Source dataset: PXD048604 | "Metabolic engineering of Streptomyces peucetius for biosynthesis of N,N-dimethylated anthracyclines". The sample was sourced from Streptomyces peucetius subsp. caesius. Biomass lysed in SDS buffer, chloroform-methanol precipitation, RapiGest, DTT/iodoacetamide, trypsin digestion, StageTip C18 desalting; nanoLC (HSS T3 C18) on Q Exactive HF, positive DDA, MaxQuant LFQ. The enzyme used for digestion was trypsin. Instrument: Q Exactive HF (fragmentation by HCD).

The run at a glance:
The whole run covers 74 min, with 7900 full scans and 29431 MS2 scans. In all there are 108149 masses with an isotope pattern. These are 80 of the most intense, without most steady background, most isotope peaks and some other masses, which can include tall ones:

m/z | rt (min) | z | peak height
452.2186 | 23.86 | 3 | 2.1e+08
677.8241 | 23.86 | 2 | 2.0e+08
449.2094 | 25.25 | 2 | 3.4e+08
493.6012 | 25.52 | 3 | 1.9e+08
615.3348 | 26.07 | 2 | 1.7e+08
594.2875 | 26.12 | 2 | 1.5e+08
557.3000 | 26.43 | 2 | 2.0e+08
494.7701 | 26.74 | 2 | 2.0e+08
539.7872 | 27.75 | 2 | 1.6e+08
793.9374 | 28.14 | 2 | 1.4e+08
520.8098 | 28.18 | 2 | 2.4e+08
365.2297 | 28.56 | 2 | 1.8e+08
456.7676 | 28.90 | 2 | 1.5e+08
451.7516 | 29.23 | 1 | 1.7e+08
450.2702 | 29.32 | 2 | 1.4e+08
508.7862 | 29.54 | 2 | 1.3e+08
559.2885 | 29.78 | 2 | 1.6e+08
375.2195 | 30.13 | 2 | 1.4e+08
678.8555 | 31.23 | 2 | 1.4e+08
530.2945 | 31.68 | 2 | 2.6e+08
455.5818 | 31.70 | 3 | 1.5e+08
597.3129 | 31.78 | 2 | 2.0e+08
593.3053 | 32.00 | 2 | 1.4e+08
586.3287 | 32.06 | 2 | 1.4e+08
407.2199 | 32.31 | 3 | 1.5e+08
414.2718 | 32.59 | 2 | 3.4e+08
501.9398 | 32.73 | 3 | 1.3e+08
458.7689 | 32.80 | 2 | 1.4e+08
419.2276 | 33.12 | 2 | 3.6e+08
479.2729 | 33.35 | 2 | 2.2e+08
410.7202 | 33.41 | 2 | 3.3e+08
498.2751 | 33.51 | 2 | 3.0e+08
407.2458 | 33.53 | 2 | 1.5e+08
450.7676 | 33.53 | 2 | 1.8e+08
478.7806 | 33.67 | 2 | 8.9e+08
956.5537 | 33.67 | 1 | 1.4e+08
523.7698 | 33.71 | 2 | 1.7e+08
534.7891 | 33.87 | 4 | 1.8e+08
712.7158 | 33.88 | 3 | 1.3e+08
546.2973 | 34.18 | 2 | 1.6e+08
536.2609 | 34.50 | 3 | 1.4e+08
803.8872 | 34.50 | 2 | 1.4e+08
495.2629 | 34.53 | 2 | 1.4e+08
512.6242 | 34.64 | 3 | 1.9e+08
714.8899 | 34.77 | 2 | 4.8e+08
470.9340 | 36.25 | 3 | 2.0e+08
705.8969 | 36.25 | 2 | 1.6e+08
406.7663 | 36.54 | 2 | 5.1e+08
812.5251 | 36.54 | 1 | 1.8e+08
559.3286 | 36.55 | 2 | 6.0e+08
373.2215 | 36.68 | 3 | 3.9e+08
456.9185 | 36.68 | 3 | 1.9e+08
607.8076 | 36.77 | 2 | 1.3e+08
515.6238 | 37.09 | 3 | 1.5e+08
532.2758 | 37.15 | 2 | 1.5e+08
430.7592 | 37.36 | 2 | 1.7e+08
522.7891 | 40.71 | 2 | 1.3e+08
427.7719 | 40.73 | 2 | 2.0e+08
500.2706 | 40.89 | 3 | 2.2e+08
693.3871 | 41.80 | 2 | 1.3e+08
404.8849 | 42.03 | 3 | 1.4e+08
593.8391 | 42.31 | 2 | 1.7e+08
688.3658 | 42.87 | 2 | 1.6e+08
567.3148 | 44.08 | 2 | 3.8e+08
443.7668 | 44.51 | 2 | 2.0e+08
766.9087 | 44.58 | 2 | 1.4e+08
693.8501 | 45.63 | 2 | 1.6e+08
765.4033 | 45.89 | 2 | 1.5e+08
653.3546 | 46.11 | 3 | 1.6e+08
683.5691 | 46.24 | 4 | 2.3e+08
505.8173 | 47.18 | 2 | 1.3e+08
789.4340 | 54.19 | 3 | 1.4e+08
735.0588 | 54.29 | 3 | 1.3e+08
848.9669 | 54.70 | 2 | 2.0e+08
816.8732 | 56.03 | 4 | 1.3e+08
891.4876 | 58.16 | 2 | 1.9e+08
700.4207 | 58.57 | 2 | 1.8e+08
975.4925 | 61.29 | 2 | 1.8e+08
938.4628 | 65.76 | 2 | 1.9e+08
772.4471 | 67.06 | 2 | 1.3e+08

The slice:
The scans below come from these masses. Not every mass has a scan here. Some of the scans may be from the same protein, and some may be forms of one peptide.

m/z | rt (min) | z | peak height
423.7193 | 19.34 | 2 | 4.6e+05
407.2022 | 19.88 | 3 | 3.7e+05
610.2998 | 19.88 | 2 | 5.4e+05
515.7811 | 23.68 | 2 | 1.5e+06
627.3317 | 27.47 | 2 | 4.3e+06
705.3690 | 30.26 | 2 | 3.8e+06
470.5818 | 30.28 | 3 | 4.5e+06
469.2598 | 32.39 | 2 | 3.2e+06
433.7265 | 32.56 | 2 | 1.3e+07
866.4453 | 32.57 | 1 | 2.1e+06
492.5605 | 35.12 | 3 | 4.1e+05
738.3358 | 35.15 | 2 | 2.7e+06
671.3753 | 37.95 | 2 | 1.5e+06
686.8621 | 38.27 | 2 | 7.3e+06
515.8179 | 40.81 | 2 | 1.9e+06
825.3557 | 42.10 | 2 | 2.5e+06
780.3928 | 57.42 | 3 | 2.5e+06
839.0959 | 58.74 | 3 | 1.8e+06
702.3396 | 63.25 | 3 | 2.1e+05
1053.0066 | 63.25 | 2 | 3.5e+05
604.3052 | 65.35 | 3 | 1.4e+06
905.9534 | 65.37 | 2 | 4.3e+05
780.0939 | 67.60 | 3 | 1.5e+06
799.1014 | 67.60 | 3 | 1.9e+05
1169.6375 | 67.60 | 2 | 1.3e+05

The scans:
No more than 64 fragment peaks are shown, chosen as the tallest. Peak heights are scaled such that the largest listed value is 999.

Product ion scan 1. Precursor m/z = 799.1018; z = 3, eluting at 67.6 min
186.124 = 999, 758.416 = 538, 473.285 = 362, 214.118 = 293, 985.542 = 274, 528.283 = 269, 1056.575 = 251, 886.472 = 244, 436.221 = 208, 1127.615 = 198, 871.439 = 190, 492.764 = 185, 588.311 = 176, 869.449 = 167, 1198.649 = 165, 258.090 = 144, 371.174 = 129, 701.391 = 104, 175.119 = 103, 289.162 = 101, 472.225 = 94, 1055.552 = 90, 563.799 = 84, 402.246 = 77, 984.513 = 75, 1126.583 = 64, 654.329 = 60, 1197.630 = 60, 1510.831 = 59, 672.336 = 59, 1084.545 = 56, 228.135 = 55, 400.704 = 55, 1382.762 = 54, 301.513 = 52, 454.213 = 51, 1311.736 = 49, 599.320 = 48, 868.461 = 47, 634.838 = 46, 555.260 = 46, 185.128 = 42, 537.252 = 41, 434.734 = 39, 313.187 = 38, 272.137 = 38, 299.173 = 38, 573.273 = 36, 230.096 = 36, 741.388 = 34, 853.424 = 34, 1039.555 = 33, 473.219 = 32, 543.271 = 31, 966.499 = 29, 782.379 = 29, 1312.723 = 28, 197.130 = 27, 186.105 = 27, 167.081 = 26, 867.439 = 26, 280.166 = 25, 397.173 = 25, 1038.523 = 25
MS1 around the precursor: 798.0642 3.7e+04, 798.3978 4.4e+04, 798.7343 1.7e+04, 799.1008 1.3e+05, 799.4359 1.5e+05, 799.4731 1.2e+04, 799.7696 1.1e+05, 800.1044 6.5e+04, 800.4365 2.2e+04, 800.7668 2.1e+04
Matched peaks: 175.119 -> y1 +R | 289.162 -> y2 +N | 402.246 -> y3 +L | 473.285 -> y4 +A | 588.311 -> y5 +D | 701.391 -> y6 +I | 758.416 -> y7 +G | 886.472 -> y8 +Q | 985.542 -> y9 +V | 1056.575 -> y10 +A | 1127.615 -> y11 +A | 1198.649 -> y12 +A | 1311.736 -> y13 +L | 1382.762 -> y14 +A | 1510.831 -> y15 +Q | 214.118 -> b2 +(+57.02)-GV | 1084.545 -> b10 | 1197.630 -> b11 +L | 272.137 -> y2-NH3 | 741.388 -> y7-NH3 | 868.461 -> y8-H2O | 869.449 -> y8-NH3 | 434.734 -> y8-H2O++ | 1039.555 -> y10-NH3 | 867.439 -> b8-H2O | 186.124 -> a2 | 185.128 -> int(AL) | 197.130 -> int(VP) | 228.135 -> int(VQ) | 230.096 -> int(PC(+57.02)-CO) | 258.090 -> int(PC(+57.02)) | 299.173 -> int(VQA) | 313.187 -> int(QAL) | 371.174 -> int(PC(+57.02)L) | 472.225 -> int(PC(+57.02)LT) | 573.273 -> int(PC(+57.02)LTT) | 672.336 -> int(PC(+57.02)LTTV)
Candidate sequences:
1. (+57.02)-GVPC(+57.02)LTTVQALAAAVQGIDALNR: favoured, 65%
2. something unlisted: outside chance, 35%

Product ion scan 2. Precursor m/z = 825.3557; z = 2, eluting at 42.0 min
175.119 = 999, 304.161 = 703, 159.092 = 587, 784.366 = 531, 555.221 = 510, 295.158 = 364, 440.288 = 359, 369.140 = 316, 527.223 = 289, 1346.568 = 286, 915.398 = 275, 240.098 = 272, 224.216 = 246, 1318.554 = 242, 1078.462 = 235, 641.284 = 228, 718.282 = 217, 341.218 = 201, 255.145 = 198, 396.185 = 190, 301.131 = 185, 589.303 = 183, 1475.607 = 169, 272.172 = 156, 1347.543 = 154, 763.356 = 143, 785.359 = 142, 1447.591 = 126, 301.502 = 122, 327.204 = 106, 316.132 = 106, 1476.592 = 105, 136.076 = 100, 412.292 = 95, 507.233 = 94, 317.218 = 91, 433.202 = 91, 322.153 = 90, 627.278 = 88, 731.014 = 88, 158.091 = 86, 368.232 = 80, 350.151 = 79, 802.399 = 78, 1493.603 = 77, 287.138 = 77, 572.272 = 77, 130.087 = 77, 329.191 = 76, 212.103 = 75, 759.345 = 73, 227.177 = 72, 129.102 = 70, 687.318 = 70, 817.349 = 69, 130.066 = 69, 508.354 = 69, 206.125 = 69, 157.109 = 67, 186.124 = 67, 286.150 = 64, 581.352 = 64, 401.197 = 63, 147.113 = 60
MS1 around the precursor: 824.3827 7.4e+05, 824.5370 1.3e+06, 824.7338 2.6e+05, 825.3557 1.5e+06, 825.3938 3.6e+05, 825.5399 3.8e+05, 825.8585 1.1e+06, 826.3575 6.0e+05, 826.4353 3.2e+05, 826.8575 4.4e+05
Matched peaks: 175.119 -> y1 +R | 304.161 -> y2 +E | 433.202 -> y3 +E | 589.303 -> y4 +R | 401.197 -> y6++ +PD | 641.284 -> y9++ +WYM | 240.098 -> b2 +(-17.03)-QQ | 369.140 -> b3 +E | 555.221 -> b4 +W | 718.282 -> b5 +Y | 1346.568 -> b10 | 1475.607 -> b11 +E | 157.109 -> y1-H2O | 158.091 -> y1-NH3 | 286.150 -> y2-H2O | 287.138 -> y2-NH3 | 572.272 -> y4-NH3 | 784.366 -> y6-NH3 | 915.398 -> y7-NH3 | 1078.462 -> y8-NH3 | 212.103 -> a2 | 527.223 -> a4 | 1318.554 -> a10 | 1447.591 -> a11 | 316.132 -> int(EW) | 322.153 -> int(WY-CO) | 350.151 -> int(WY) | 627.278 -> int(PDREE) | 136.076 -> Y immonium | 159.092 -> W immonium
Candidate sequences:
1. (-17.03)-QQEWYMPDREER: secure, 99%

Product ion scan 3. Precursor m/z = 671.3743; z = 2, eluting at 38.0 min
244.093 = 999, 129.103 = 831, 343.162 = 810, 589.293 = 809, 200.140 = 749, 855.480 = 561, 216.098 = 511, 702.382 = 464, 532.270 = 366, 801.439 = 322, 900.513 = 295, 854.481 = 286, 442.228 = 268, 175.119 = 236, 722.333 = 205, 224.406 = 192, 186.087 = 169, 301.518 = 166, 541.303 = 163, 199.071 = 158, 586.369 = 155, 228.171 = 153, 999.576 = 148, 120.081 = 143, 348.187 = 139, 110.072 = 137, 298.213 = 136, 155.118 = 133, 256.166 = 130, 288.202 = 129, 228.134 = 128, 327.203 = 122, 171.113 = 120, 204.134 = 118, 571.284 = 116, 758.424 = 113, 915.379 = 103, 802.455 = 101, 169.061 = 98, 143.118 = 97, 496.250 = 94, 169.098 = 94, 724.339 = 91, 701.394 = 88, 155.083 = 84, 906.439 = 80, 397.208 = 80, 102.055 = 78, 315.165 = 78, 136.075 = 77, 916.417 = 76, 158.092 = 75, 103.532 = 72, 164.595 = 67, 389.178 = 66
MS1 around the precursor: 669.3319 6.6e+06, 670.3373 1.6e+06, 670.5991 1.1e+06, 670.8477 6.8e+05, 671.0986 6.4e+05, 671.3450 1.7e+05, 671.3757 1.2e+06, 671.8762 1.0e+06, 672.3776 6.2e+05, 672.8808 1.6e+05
Matched peaks: 204.134 -> y2 +GK | 348.187 -> y4 +GS | 532.270 -> y6 +PS | 589.293 -> y7 +G | 702.382 -> y8 +I | 801.439 -> y9 +V | 900.513 -> y10 +V | 999.576 -> y11 +V | 244.093 -> b2 +(+57.02)-GE | 343.162 -> b3 +V | 442.228 -> b4 +V | 541.303 -> b5 +V | 129.103 -> y1-H2O | 571.284 -> y7-H2O | 216.098 -> a2 | 315.165 -> a3 | 143.118 -> int(IG-CO) | 155.083 -> int(GP) | 171.113 -> int(IG) | 298.213 -> int(VVV) | 102.055 -> E immonium
Candidate sequences:
1. (+57.02)-GEVVVVIGPSGSGK: favoured, 65%
2. GE(+57.02)VVVVIGPSGSGK: outside chance, 5%
3. something unlisted: outside chance, 30%
Source protein: Amino acid ABC transporter ATP-binding protein (OGH68_27330, A0ABY6IF47), if the peptide is right

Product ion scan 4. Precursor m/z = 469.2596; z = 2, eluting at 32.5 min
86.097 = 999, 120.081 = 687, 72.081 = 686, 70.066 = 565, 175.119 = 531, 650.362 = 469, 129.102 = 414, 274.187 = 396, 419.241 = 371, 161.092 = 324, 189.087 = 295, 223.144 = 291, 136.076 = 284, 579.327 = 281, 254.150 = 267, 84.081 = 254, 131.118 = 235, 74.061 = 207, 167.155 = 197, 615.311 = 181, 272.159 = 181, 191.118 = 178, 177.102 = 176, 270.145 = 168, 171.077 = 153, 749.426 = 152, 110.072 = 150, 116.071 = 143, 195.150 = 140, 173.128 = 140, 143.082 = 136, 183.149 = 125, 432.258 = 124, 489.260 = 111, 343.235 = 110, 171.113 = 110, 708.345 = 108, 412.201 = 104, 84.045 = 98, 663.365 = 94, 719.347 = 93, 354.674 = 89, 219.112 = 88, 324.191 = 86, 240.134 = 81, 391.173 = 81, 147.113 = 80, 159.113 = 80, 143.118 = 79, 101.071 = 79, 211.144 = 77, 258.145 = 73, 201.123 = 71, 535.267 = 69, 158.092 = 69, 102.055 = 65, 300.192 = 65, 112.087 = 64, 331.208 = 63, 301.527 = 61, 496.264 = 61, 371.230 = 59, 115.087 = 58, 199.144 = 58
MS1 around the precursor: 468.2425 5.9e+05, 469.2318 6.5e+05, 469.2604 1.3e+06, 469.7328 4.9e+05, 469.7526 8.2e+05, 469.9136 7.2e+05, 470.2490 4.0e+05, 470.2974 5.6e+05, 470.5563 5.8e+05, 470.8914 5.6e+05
Matched peaks: 175.119 -> y1 +R | 274.187 -> y2 +V | 331.208 -> y3 +G | 432.258 -> y4 +T | 579.327 -> y5 +F | 650.362 -> y6 +A | 749.426 -> y7 +V | 189.087 -> b2 +TS | 158.092 -> y1-NH3 | 171.077 -> b2-H2O | 270.145 -> b3-H2O | 74.061 -> a1 | 161.092 -> a2 | 240.134 -> int(SVA-H2O) | 258.145 -> int(SVA) | 72.081 -> V immonium | 112.087 -> R-NH3 immonium | 120.081 -> F immonium
Candidate sequences:
1. TSVAFTGVR: secure, 99%
Source protein: Diacylglycerol kinase family protein (OGH68_24515, A0ABY6IBD7)

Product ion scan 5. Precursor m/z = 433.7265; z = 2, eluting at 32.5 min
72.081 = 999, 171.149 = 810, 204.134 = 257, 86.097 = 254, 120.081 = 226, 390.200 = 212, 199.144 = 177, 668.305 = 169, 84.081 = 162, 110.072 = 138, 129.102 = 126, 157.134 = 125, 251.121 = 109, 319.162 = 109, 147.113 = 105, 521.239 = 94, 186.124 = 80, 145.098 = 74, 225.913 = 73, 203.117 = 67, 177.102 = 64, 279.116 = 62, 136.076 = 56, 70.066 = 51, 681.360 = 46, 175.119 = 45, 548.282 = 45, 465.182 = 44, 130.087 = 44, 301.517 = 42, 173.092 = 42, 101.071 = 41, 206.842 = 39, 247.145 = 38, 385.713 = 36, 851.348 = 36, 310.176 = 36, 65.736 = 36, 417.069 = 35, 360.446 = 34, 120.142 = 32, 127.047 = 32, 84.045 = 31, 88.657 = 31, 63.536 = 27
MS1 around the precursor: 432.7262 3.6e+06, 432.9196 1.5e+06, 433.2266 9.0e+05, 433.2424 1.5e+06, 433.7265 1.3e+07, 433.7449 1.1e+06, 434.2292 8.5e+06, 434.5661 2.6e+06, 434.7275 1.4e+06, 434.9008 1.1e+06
Matched peaks: 147.113 -> y1 +K | 204.134 -> y2 +G | 319.162 -> y3 +D | 390.200 -> y4 +A | 521.239 -> y5 +M | 668.305 -> y6 +F | 199.144 -> b2 +VV | 548.282 -> b5 +FMA | 129.102 -> y1-H2O | 130.087 -> y1-NH3 | 186.124 -> y2-H2O | 171.149 -> a2 | 247.145 -> int(VF) | 251.121 -> int(FM-CO) | 279.116 -> int(FM) | 465.182 -> int(FMAD) | 72.081 -> V immonium | 84.081 -> K-NH3 immonium | 120.081 -> F immonium
Candidate sequences:
1. VVFMADGK: secure, 99%
Source protein: Amino acid ABC transporter ATP-binding protein (OGH68_27330, A0ABY6IF47)

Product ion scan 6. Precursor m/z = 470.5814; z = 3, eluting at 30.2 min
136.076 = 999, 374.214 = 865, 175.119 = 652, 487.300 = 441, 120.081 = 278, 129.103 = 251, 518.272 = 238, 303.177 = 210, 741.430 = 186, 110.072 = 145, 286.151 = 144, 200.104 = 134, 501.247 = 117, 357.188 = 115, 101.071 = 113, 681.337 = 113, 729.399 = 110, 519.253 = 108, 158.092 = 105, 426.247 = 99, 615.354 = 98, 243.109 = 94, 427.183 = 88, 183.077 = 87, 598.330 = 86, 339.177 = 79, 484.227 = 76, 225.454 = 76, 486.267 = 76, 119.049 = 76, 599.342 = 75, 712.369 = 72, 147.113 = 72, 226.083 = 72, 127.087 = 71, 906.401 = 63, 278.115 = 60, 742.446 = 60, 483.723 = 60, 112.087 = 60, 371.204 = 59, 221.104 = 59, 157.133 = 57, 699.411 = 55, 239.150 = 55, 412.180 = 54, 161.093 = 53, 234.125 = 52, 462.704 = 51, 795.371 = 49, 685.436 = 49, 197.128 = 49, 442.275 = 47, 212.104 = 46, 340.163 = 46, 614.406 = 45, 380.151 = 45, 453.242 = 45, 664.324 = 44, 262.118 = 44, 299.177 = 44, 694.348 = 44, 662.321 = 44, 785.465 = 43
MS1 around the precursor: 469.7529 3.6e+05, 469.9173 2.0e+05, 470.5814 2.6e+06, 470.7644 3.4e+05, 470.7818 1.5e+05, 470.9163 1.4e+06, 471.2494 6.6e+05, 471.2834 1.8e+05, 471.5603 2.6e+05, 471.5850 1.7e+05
Matched peaks: 175.119 -> y1 +R | 303.177 -> y2 +Q | 374.214 -> y3 +A | 487.300 -> y4 +L | 615.354 -> y5 +Q | 729.399 -> y6 +N | 371.204 -> b3 +KQN | 518.272 -> b4 +F | 681.337 -> b5 +Y | 795.371 -> b6 +N | 158.092 -> y1-NH3 | 286.151 -> y2-NH3 | 357.188 -> y3-NH3 | 598.330 -> y5-NH3 | 712.369 -> y6-NH3 | 239.150 -> b2-H2O | 120.081 -> b2-H2O++ | 501.247 -> b4-NH3 | 906.401 -> b7-NH3 | 200.104 -> int(AQ) | 234.125 -> int(NF-CO) | 243.109 -> int(QN) | 262.118 -> int(NF) | 278.115 -> int(YN) | 519.253 -> int(YNQL) | 101.071 -> Q immonium | 112.087 -> R-NH3 immonium | 136.076 -> Y immonium
Candidate sequences:
1. KQNFYNQLAQR: secure, 99%
Source protein: LLM class F420-dependent oxidoreductase (OGH68_07025, A0ABY6I5U7)

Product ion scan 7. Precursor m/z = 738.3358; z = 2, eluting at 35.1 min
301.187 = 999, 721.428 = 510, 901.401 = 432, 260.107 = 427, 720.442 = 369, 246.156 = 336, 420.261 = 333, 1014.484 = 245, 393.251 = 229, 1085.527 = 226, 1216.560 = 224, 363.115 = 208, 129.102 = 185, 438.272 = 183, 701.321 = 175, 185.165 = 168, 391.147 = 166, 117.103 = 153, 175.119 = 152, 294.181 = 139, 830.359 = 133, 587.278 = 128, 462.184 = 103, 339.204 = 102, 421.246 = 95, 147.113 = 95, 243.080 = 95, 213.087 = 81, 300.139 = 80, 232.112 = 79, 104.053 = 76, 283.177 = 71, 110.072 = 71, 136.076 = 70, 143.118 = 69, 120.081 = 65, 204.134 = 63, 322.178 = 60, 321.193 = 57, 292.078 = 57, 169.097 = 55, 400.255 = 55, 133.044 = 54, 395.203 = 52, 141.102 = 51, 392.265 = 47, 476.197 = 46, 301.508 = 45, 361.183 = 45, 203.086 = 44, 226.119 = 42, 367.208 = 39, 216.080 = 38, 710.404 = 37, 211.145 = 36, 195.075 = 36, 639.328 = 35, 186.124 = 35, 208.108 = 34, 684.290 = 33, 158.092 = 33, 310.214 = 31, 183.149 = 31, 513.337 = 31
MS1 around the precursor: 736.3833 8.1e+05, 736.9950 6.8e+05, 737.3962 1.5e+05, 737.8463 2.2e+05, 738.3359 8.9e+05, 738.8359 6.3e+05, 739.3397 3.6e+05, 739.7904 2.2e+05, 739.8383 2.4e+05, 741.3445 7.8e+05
Matched peaks: 175.119 -> y1 +R | 246.156 -> y2 +A | 361.183 -> y3 +D | 587.278 -> y5 +PE | 701.321 -> y6 +N | 830.359 -> y7 +E | 901.401 -> y8 +A | 1014.484 -> y9 +I | 1085.527 -> y10 +A | 1216.560 -> y11 +M | 260.107 -> b2 +VC(+57.02) | 391.147 -> b3 +M | 462.184 -> b4 +A | 158.092 -> y1-NH3 | 684.290 -> y6-NH3 | 232.112 -> a2 | 363.115 -> int(C(+57.02)MA) | 476.197 -> int(C(+57.02)MAI) | 104.053 -> M immonium | 133.044 -> C(cam) immonium
Candidate sequences:
1. VC(+57.02)MAIAENPEDAR: secure, 99%

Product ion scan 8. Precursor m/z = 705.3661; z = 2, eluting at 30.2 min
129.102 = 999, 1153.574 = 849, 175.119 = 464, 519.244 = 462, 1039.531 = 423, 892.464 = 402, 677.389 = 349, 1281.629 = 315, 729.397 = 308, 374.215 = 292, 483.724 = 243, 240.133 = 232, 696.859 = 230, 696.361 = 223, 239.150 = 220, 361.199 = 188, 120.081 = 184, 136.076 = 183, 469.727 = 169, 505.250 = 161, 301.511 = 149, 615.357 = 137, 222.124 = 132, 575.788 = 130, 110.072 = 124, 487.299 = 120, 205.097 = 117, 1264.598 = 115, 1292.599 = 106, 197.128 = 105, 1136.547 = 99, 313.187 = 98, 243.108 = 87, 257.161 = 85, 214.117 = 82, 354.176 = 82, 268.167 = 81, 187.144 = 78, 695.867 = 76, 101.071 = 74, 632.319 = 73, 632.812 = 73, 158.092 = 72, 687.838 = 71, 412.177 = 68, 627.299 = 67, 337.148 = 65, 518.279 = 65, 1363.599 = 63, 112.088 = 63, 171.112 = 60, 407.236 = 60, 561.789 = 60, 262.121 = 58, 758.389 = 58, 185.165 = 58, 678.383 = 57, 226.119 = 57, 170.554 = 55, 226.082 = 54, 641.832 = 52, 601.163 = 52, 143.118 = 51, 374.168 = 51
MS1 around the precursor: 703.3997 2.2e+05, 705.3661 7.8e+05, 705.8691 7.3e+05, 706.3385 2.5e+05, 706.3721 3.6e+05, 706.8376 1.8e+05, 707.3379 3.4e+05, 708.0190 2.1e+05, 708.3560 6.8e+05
The same neutral mass as scan 6, at another charge and at about the same time. The peaks in common include scan 6's y1, y3, y4, y5 and y6.
Matched peaks: 175.119 -> y1 +R | 374.215 -> y3 +AQ | 487.299 -> y4 +L | 615.357 -> y5 +Q | 729.397 -> y6 +N | 892.464 -> y7 +Y | 1039.531 -> y8 +F | 1153.574 -> y9 +N | 1281.629 -> y10 +Q | 257.161 -> b2 +KQ | 158.092 -> y1-NH3 | 1136.547 -> y9-NH3 | 1264.598 -> y10-NH3 | 632.812 -> y10-NH3++ | 239.150 -> b2-H2O | 240.133 -> b2-NH3 | 354.176 -> b3-NH3 | 696.361 -> precursor-H2O++ | 696.859 -> precursor-NH3++ | 243.108 -> int(QN) | 262.121 -> int(NF) | 313.187 -> int(QLA) | 101.071 -> Q immonium | 112.088 -> R-NH3 immonium | 120.081 -> F immonium | 136.076 -> Y immonium
Candidate sequences:
1. KQNFYNQLAQR: probable, 90%
Source protein: LLM class F420-dependent oxidoreductase (OGH68_07025, A0ABY6I5U7)

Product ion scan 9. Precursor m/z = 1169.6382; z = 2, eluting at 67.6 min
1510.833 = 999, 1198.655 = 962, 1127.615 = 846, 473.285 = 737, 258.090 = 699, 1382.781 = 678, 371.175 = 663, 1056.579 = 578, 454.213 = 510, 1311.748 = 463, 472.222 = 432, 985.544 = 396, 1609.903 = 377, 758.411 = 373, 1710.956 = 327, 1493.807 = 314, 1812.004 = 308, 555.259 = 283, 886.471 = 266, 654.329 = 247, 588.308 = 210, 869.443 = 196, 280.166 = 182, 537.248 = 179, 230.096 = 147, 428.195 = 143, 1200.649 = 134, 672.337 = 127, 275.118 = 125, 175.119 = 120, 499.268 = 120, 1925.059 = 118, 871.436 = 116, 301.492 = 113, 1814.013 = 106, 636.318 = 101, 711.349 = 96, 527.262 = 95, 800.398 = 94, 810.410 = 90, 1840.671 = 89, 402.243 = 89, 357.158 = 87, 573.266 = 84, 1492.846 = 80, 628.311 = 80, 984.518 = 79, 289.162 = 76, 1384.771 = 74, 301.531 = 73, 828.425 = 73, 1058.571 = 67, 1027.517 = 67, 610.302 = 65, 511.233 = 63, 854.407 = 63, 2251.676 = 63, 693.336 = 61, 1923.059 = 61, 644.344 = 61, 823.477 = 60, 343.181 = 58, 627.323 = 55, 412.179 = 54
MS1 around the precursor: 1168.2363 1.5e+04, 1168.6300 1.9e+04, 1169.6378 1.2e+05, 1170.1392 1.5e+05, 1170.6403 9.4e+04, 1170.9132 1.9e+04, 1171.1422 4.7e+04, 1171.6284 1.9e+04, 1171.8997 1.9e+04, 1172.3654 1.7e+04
Matched peaks: 175.119 -> y1 +R | 289.162 -> y2 +N | 402.243 -> y3 +L | 473.285 -> y4 +A | 588.308 -> y5 +D | 758.411 -> y7 +GI | 886.471 -> y8 +Q | 985.544 -> y9 +V | 1056.579 -> y10 +A | 1127.615 -> y11 +A | 1198.655 -> y12 +A | 1311.748 -> y13 +L | 1382.781 -> y14 +A | 1510.833 -> y15 +Q | 1609.903 -> y16 +V | 1710.956 -> y17 +T | 1812.004 -> y18 +T | 1925.059 -> y19 +L | 527.262 -> b5 | 628.311 -> b6 +T | 828.425 -> b8 +TV | 1027.517 -> b10 +QA | 869.443 -> y8-NH3 | 1492.846 -> y15-H2O | 1493.807 -> y15-NH3 | 610.302 -> b6-H2O | 711.349 -> b7-H2O | 810.410 -> b8-H2O | 499.268 -> a5 | 230.096 -> int(PC(+57.02)-CO) | 258.090 -> int(PC(+57.02)) | 357.158 -> int(VPC(+57.02)) | 371.175 -> int(PC(+57.02)L) | 472.222 -> int(PC(+57.02)LT) | 573.266 -> int(PC(+57.02)LTT) | 672.337 -> int(PC(+57.02)LTTV)
Candidate sequences:
1. GVPC(+57.02)LTTVQALAAAVQGIDALNR: secure, 99%

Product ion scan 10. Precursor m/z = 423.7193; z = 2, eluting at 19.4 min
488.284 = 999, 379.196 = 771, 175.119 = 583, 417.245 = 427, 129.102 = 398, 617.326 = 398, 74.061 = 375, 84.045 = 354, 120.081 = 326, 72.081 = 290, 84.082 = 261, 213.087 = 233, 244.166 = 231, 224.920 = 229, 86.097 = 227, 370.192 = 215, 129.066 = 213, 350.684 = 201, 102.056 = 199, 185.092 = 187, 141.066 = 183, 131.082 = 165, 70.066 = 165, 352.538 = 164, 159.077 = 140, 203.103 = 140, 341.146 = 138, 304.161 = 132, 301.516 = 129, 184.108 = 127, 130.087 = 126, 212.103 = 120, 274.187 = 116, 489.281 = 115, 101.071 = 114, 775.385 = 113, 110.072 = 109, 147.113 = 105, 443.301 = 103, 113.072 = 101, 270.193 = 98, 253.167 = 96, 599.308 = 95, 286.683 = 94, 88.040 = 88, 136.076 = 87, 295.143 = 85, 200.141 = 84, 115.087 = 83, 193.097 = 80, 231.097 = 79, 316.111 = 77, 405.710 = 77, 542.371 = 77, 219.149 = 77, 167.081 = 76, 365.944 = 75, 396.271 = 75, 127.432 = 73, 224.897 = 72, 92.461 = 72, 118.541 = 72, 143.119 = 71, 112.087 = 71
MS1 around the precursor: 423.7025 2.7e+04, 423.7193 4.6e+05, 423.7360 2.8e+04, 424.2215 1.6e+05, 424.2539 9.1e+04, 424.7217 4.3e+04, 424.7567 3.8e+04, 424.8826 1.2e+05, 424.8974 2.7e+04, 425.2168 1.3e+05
Matched peaks: 175.119 -> y1 +R | 304.161 -> y2 +E | 417.245 -> y3 +L | 488.284 -> y4 +A | 617.326 -> y5 +E | 129.066 -> b2 +AG | 350.684 -> y6-H2O++ | 379.196 -> y7-H2O++ | 212.103 -> b3-H2O | 341.146 -> b4-H2O | 101.071 -> a2 | 74.061 -> T immonium | 84.045 -> E-H2O immonium | 86.097 -> L/I immonium | 102.056 -> E immonium | 112.087 -> R-NH3 immonium
Candidate sequences:
1. AGTEALER: secure, 99%
Source protein: LLM class F420-dependent oxidoreductase (OGH68_07025, A0ABY6I5U7)

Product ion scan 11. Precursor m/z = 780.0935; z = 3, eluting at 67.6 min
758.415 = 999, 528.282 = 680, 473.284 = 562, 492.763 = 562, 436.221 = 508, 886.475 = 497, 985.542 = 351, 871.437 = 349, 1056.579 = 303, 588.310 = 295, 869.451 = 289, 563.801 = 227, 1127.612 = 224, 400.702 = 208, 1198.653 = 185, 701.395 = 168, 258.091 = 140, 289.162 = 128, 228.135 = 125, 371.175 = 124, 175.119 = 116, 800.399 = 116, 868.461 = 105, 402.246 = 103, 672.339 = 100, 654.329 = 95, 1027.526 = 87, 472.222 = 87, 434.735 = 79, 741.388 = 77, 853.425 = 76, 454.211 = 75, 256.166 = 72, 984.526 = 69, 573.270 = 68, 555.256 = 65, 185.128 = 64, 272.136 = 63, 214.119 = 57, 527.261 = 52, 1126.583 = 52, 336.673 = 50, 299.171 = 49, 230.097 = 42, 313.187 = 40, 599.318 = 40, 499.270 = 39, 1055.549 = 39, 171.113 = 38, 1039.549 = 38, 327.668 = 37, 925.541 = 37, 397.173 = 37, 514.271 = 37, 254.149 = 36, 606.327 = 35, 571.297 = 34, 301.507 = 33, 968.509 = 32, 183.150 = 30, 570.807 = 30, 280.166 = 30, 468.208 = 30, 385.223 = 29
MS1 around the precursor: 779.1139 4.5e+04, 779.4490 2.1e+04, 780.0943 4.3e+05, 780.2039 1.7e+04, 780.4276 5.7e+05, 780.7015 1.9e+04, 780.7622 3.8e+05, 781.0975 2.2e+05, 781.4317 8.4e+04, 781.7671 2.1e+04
The same neutral mass as scan 9, in a different charge state and at about the same time. Recurring here: scan 9's y4, y5, y7, y8, y9, y10, y11 and y12.
Matched peaks: 175.119 -> y1 +R | 289.162 -> y2 +N | 402.246 -> y3 +L | 473.284 -> y4 +A | 588.310 -> y5 +D | 701.395 -> y6 +I | 758.415 -> y7 +G | 886.475 -> y8 +Q | 985.542 -> y9 +V | 1056.579 -> y10 +A | 1127.612 -> y11 +A | 1198.653 -> y12 +A | 254.149 -> b3 +GVP | 527.261 -> b5 +C(+57.02)L | 1027.526 -> b10 | 272.136 -> y2-NH3 | 385.223 -> y3-NH3 | 741.388 -> y7-NH3 | 868.461 -> y8-H2O | 869.451 -> y8-NH3 | 434.735 -> y8-H2O++ | 968.509 -> y9-NH3 | 1039.549 -> y10-NH3 | 499.270 -> a5 | 171.113 -> int(AV) | 185.128 -> int(AL) | 214.119 -> int(AAA) | 228.135 -> int(VQ) | 230.097 -> int(PC(+57.02)-CO) | 256.166 -> int(ALA) | 258.091 -> int(PC(+57.02)) | 299.171 -> int(VQA) | 313.187 -> int(QAL) | 371.175 -> int(PC(+57.02)L) | 472.222 -> int(PC(+57.02)LT) | 573.270 -> int(PC(+57.02)LTT) | 672.339 -> int(PC(+57.02)LTTV)
Candidate sequences:
1. GVPC(+57.02)LTTVQALAAAVQGIDALNR: secure, 99%

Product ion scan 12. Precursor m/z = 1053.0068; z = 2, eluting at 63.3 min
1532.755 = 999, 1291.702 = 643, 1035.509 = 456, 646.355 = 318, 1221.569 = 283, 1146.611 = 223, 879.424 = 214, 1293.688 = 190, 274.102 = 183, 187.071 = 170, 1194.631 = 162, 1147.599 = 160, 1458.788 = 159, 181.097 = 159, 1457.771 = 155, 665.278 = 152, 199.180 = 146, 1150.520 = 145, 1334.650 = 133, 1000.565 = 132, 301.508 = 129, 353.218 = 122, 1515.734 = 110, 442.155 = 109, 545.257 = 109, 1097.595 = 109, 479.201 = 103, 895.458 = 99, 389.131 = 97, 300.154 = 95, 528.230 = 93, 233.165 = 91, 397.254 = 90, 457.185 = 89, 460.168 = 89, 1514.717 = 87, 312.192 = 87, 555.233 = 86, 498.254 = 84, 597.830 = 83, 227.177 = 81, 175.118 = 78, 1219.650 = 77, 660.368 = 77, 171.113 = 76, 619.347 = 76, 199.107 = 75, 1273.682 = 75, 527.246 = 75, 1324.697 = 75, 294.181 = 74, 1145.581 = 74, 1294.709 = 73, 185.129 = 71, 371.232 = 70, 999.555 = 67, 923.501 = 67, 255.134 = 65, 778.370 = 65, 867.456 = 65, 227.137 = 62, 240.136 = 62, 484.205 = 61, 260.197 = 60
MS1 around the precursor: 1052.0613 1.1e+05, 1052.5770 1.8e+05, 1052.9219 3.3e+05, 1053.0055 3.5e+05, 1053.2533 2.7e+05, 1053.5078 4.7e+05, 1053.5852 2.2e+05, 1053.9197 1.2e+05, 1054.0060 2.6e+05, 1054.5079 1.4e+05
Matched peaks: 175.118 -> y1 +R | 479.201 -> y4 +C(+57.02)SG | 665.278 -> y5 +W | 778.370 -> y6 +L | 879.424 -> y7 +T | 1035.509 -> y9 +GV | 1150.520 -> y10 +D | 1221.569 -> y11 +A | 1334.650 -> y12 +L | 1532.755 -> y14 +PT | 187.071 -> b2 +GE | 274.102 -> b3 +S | 389.131 -> b4 +D | 460.168 -> b5 +A | 1514.717 -> y14-H2O | 1515.734 -> y14-NH3 | 442.155 -> b5-H2O | 555.233 -> b6-H2O | 171.113 -> int(PT-CO) | 181.097 -> int(PT-H2O) | 185.129 -> int(AL) | 199.107 -> int(PT) | 294.181 -> int(LPT-H2O) | 300.154 -> int(DAL) | 312.192 -> int(LPT) | 498.254 -> int(PTLAD)
Candidate sequences:
1. GESDALPTLADGVTLWC(+57.02)SGR: secure, 99%
Source protein: Uncharacterized protein (OGH68_27035, A0ABY6IFR6)

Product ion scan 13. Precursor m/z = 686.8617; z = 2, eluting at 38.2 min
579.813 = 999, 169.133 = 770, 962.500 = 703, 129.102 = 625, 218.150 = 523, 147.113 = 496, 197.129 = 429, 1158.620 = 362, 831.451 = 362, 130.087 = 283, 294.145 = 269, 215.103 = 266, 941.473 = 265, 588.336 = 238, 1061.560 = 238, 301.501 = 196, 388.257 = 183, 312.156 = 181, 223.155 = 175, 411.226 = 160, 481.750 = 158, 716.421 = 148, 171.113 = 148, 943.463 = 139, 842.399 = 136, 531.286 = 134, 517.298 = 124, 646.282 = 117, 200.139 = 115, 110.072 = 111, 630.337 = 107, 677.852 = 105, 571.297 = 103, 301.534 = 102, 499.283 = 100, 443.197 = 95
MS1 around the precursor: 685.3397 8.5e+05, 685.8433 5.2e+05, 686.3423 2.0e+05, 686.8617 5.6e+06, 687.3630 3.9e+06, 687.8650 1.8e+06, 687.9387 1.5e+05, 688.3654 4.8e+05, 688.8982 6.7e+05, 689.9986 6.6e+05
Matched peaks: 147.113 -> y1 +K | 218.150 -> y2 +A | 388.257 -> y4 +AV | 517.298 -> y5 +E | 588.336 -> y6 +A | 716.421 -> y7 +K | 831.451 -> y8 +D | 962.500 -> y9 +M | 481.750 -> y9++ | 1061.560 -> y10 +V | 531.286 -> y10++ | 1158.620 -> y11 +P | 579.813 -> y11++ | 630.337 -> y12++ +T | 215.103 -> b2 +(+42.01)-AT | 312.156 -> b3 +P | 411.226 -> b4 +V | 129.102 -> y1-H2O | 130.087 -> y1-NH3 | 200.139 -> y2-H2O | 499.283 -> y5-H2O | 571.297 -> y11-NH3++ | 294.145 -> b3-H2O | 677.852 -> precursor-H2O++ | 169.133 -> int(PV-CO) | 171.113 -> int(AV) | 197.129 -> int(PV) | 443.197 -> int(PVMD)
Candidate sequences:
1. (+42.01)-ATPVMDKAEAVAK: secure, 99%

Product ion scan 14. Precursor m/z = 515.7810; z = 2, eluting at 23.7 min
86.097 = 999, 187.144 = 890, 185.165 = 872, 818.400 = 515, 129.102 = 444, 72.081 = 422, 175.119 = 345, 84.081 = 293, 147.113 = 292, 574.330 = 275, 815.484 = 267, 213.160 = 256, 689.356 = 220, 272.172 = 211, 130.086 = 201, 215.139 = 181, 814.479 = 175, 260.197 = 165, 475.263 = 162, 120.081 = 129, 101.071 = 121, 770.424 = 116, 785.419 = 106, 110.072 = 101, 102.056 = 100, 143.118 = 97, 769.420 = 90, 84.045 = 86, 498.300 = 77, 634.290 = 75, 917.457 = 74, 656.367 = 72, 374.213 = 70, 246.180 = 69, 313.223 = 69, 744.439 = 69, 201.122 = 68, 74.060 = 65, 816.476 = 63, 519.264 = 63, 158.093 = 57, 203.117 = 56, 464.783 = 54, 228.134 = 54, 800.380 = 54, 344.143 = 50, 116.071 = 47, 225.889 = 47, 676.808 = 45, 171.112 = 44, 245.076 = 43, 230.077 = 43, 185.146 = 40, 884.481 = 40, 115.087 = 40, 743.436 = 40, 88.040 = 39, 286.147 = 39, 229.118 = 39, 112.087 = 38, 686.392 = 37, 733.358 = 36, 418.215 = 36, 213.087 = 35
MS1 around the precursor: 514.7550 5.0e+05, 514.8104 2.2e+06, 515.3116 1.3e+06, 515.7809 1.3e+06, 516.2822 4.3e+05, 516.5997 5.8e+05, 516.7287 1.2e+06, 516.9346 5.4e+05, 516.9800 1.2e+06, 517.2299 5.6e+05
Matched peaks: 175.119 -> y1 +R | 374.213 -> y3 +AQ | 475.263 -> y4 +T | 574.330 -> y5 +V | 689.356 -> y6 +D | 818.400 -> y7 +E | 917.457 -> y8 +V | 213.160 -> b2 +IV | 158.093 -> y1-NH3 | 286.147 -> y2-NH3 | 800.380 -> y7-H2O | 185.165 -> a2 | 201.122 -> int(VT) | 229.118 -> int(VE) | 245.076 -> int(ED) | 344.143 -> int(VED) | 72.081 -> V immonium | 74.060 -> T immonium | 84.045 -> E-H2O immonium | 86.097 -> L/I immonium | 88.040 -> D immonium | 101.071 -> Q immonium | 102.056 -> E immonium | 112.087 -> R-NH3 immonium
Candidate sequences:
1. IVEDVTAQR: secure, 99%
Source protein: MarR family transcriptional regulator (OGH68_12255, A0ABY6IIC6)

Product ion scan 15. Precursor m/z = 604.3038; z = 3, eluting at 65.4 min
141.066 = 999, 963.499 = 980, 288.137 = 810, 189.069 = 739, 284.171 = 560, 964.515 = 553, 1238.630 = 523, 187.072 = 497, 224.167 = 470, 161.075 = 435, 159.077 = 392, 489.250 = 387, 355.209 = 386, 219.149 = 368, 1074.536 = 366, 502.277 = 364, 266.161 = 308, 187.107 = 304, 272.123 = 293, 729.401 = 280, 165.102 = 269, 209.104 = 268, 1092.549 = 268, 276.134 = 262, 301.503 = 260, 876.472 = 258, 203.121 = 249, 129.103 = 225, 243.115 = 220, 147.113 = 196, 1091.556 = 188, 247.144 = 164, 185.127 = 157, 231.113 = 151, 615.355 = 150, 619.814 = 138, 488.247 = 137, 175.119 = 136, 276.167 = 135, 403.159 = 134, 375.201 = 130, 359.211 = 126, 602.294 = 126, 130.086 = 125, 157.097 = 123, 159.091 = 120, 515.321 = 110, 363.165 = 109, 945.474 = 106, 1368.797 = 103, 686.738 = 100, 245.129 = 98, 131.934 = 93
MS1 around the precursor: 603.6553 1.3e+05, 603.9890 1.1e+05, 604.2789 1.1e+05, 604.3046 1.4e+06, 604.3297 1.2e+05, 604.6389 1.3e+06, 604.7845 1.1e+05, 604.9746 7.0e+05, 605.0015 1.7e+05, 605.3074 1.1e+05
Matched peaks: 147.113 -> y1 +K | 284.171 -> y2 +H | 355.209 -> y3 +A | 502.277 -> y4 +F | 615.355 -> y5 +L | 729.401 -> y6 +N | 876.472 -> y7 +F | 963.499 -> y8 +S | 1091.556 -> y9 +Q | 1238.630 -> y10 +F | 619.814 -> y10++ | 187.072 -> b2 +AD | 129.103 -> y1-H2O | 130.086 -> y1-NH3 | 266.161 -> y2-H2O | 1074.536 -> y9-NH3 | 159.077 -> a2 | 272.123 -> int(DVG) | 288.137 -> int(VGM) | 363.165 -> int(FQS) | 375.201 -> int(VFQ)
Candidate sequences:
1. ADVGMVFQSFNLFAHK: secure, 99%
Source protein: Amino acid ABC transporter ATP-binding protein (OGH68_27330, A0ABY6IF47)

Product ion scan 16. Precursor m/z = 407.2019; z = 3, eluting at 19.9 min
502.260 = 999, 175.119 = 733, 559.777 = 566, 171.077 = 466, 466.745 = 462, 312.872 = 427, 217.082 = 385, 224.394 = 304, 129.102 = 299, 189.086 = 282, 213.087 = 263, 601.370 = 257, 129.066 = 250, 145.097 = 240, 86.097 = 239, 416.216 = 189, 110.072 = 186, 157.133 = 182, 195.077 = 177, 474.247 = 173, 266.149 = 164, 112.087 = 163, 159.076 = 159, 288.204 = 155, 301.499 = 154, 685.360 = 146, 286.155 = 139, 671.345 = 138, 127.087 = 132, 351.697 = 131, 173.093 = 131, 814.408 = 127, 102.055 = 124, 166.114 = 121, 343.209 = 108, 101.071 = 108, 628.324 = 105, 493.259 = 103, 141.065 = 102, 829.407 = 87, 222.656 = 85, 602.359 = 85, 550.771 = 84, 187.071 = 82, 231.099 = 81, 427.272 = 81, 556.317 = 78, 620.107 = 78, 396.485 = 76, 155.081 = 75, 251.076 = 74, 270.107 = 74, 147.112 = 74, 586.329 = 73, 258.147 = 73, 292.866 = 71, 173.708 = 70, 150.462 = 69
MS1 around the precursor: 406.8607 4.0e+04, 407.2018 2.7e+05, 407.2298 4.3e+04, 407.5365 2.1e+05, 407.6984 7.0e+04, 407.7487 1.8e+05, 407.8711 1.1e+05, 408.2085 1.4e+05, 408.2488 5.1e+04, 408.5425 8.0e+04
Matched peaks: 175.119 -> y1 +R | 166.114 -> y2++ +R | 222.656 -> y3++ +L | 351.697 -> y5++ +EE | 416.216 -> y6++ +E | 466.745 -> y7++ +T | 502.260 -> y8++ +A | 559.777 -> y9++ +D | 217.082 -> b2 +TD | 556.317 -> y4-NH3 | 685.360 -> y5-NH3 | 814.408 -> y6-NH3 | 493.259 -> y8-H2O++ | 550.771 -> y9-H2O++ | 270.107 -> b3-H2O | 189.086 -> a2 | 145.097 -> int(AT-CO) | 155.081 -> int(AT-H2O) | 159.076 -> int(DA-CO) | 173.093 -> int(AT) | 187.071 -> int(DA) | 213.087 -> int(TE-H2O) | 231.099 -> int(TE) | 86.097 -> L/I immonium | 102.055 -> E immonium | 112.087 -> R-NH3 immonium
Candidate sequences:
1. TDATEEELRR: secure, 99%

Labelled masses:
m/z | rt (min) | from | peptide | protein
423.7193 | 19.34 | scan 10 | AGTEALER | LLM class F420-dependent oxidoreductase (A0ABY6I5U7)
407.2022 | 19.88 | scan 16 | TDATEEELRR | -
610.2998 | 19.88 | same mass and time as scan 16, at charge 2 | TDATEEELRR | -
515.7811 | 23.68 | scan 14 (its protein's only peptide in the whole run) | IVEDVTAQR | MarR family transcriptional regulator (A0ABY6IIC6) (rests on one peptide)
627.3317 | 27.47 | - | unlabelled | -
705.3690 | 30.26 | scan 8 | KQNFYNQLAQR | LLM class F420-dependent oxidoreductase (A0ABY6I5U7)
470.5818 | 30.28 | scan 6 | KQNFYNQLAQR | LLM class F420-dependent oxidoreductase (A0ABY6I5U7)
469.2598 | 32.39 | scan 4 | TSVAFTGVR | Diacylglycerol kinase family protein (A0ABY6IBD7)
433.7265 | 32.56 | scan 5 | VVFMADGK | Amino acid ABC transporter ATP-binding protein (A0ABY6IF47)
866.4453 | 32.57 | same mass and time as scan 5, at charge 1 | VVFMADGK | Amino acid ABC transporter ATP-binding protein (A0ABY6IF47)
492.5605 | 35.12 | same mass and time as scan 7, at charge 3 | VC(+57.02)MAIAENPEDAR | -
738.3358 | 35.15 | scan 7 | VC(+57.02)MAIAENPEDAR | -
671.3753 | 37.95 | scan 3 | (+57.02)-GEVVVVIGPSGSGK (uncertain) | Amino acid ABC transporter ATP-binding protein (A0ABY6IF47), if the peptide is right
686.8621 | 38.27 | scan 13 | (+42.01)-ATPVMDKAEAVAK | -
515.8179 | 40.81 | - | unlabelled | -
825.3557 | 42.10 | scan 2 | (-17.03)-QQEWYMPDREER | -
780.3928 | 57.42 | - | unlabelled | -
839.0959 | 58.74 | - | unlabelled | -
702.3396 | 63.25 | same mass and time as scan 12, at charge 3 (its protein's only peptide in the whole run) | GESDALPTLADGVTLWC(+57.02)SGR | Uncharacterized protein (A0ABY6IFR6) (rests on one peptide)
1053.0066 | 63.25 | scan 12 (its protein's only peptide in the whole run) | GESDALPTLADGVTLWC(+57.02)SGR | Uncharacterized protein (A0ABY6IFR6) (rests on one peptide)
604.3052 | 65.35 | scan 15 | ADVGMVFQSFNLFAHK | Amino acid ABC transporter ATP-binding protein (A0ABY6IF47)
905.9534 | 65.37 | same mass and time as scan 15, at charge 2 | ADVGMVFQSFNLFAHK | Amino acid ABC transporter ATP-binding protein (A0ABY6IF47)
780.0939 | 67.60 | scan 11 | GVPC(+57.02)LTTVQALAAAVQGIDALNR | -
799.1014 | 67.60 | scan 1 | (+57.02)-GVPC(+57.02)LTTVQALAAAVQGIDALNR (uncertain) | -
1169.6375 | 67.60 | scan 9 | GVPC(+57.02)LTTVQALAAAVQGIDALNR | -

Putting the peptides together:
- Scans 5 and 15: 2 peptides of Amino acid ABC transporter ATP-binding protein (OGH68_27330, A0ABY6IF47). These scans cover residues 95-110 and 224-231 of its 260 residues. Scan 3 may belong here too.
- Scans 6, 8 and 10: 2 peptides of LLM class F420-dependent oxidoreductase (OGH68_07025, A0ABY6I5U7). These scans cover residues 252-262 and 338-345 of its 349 residues.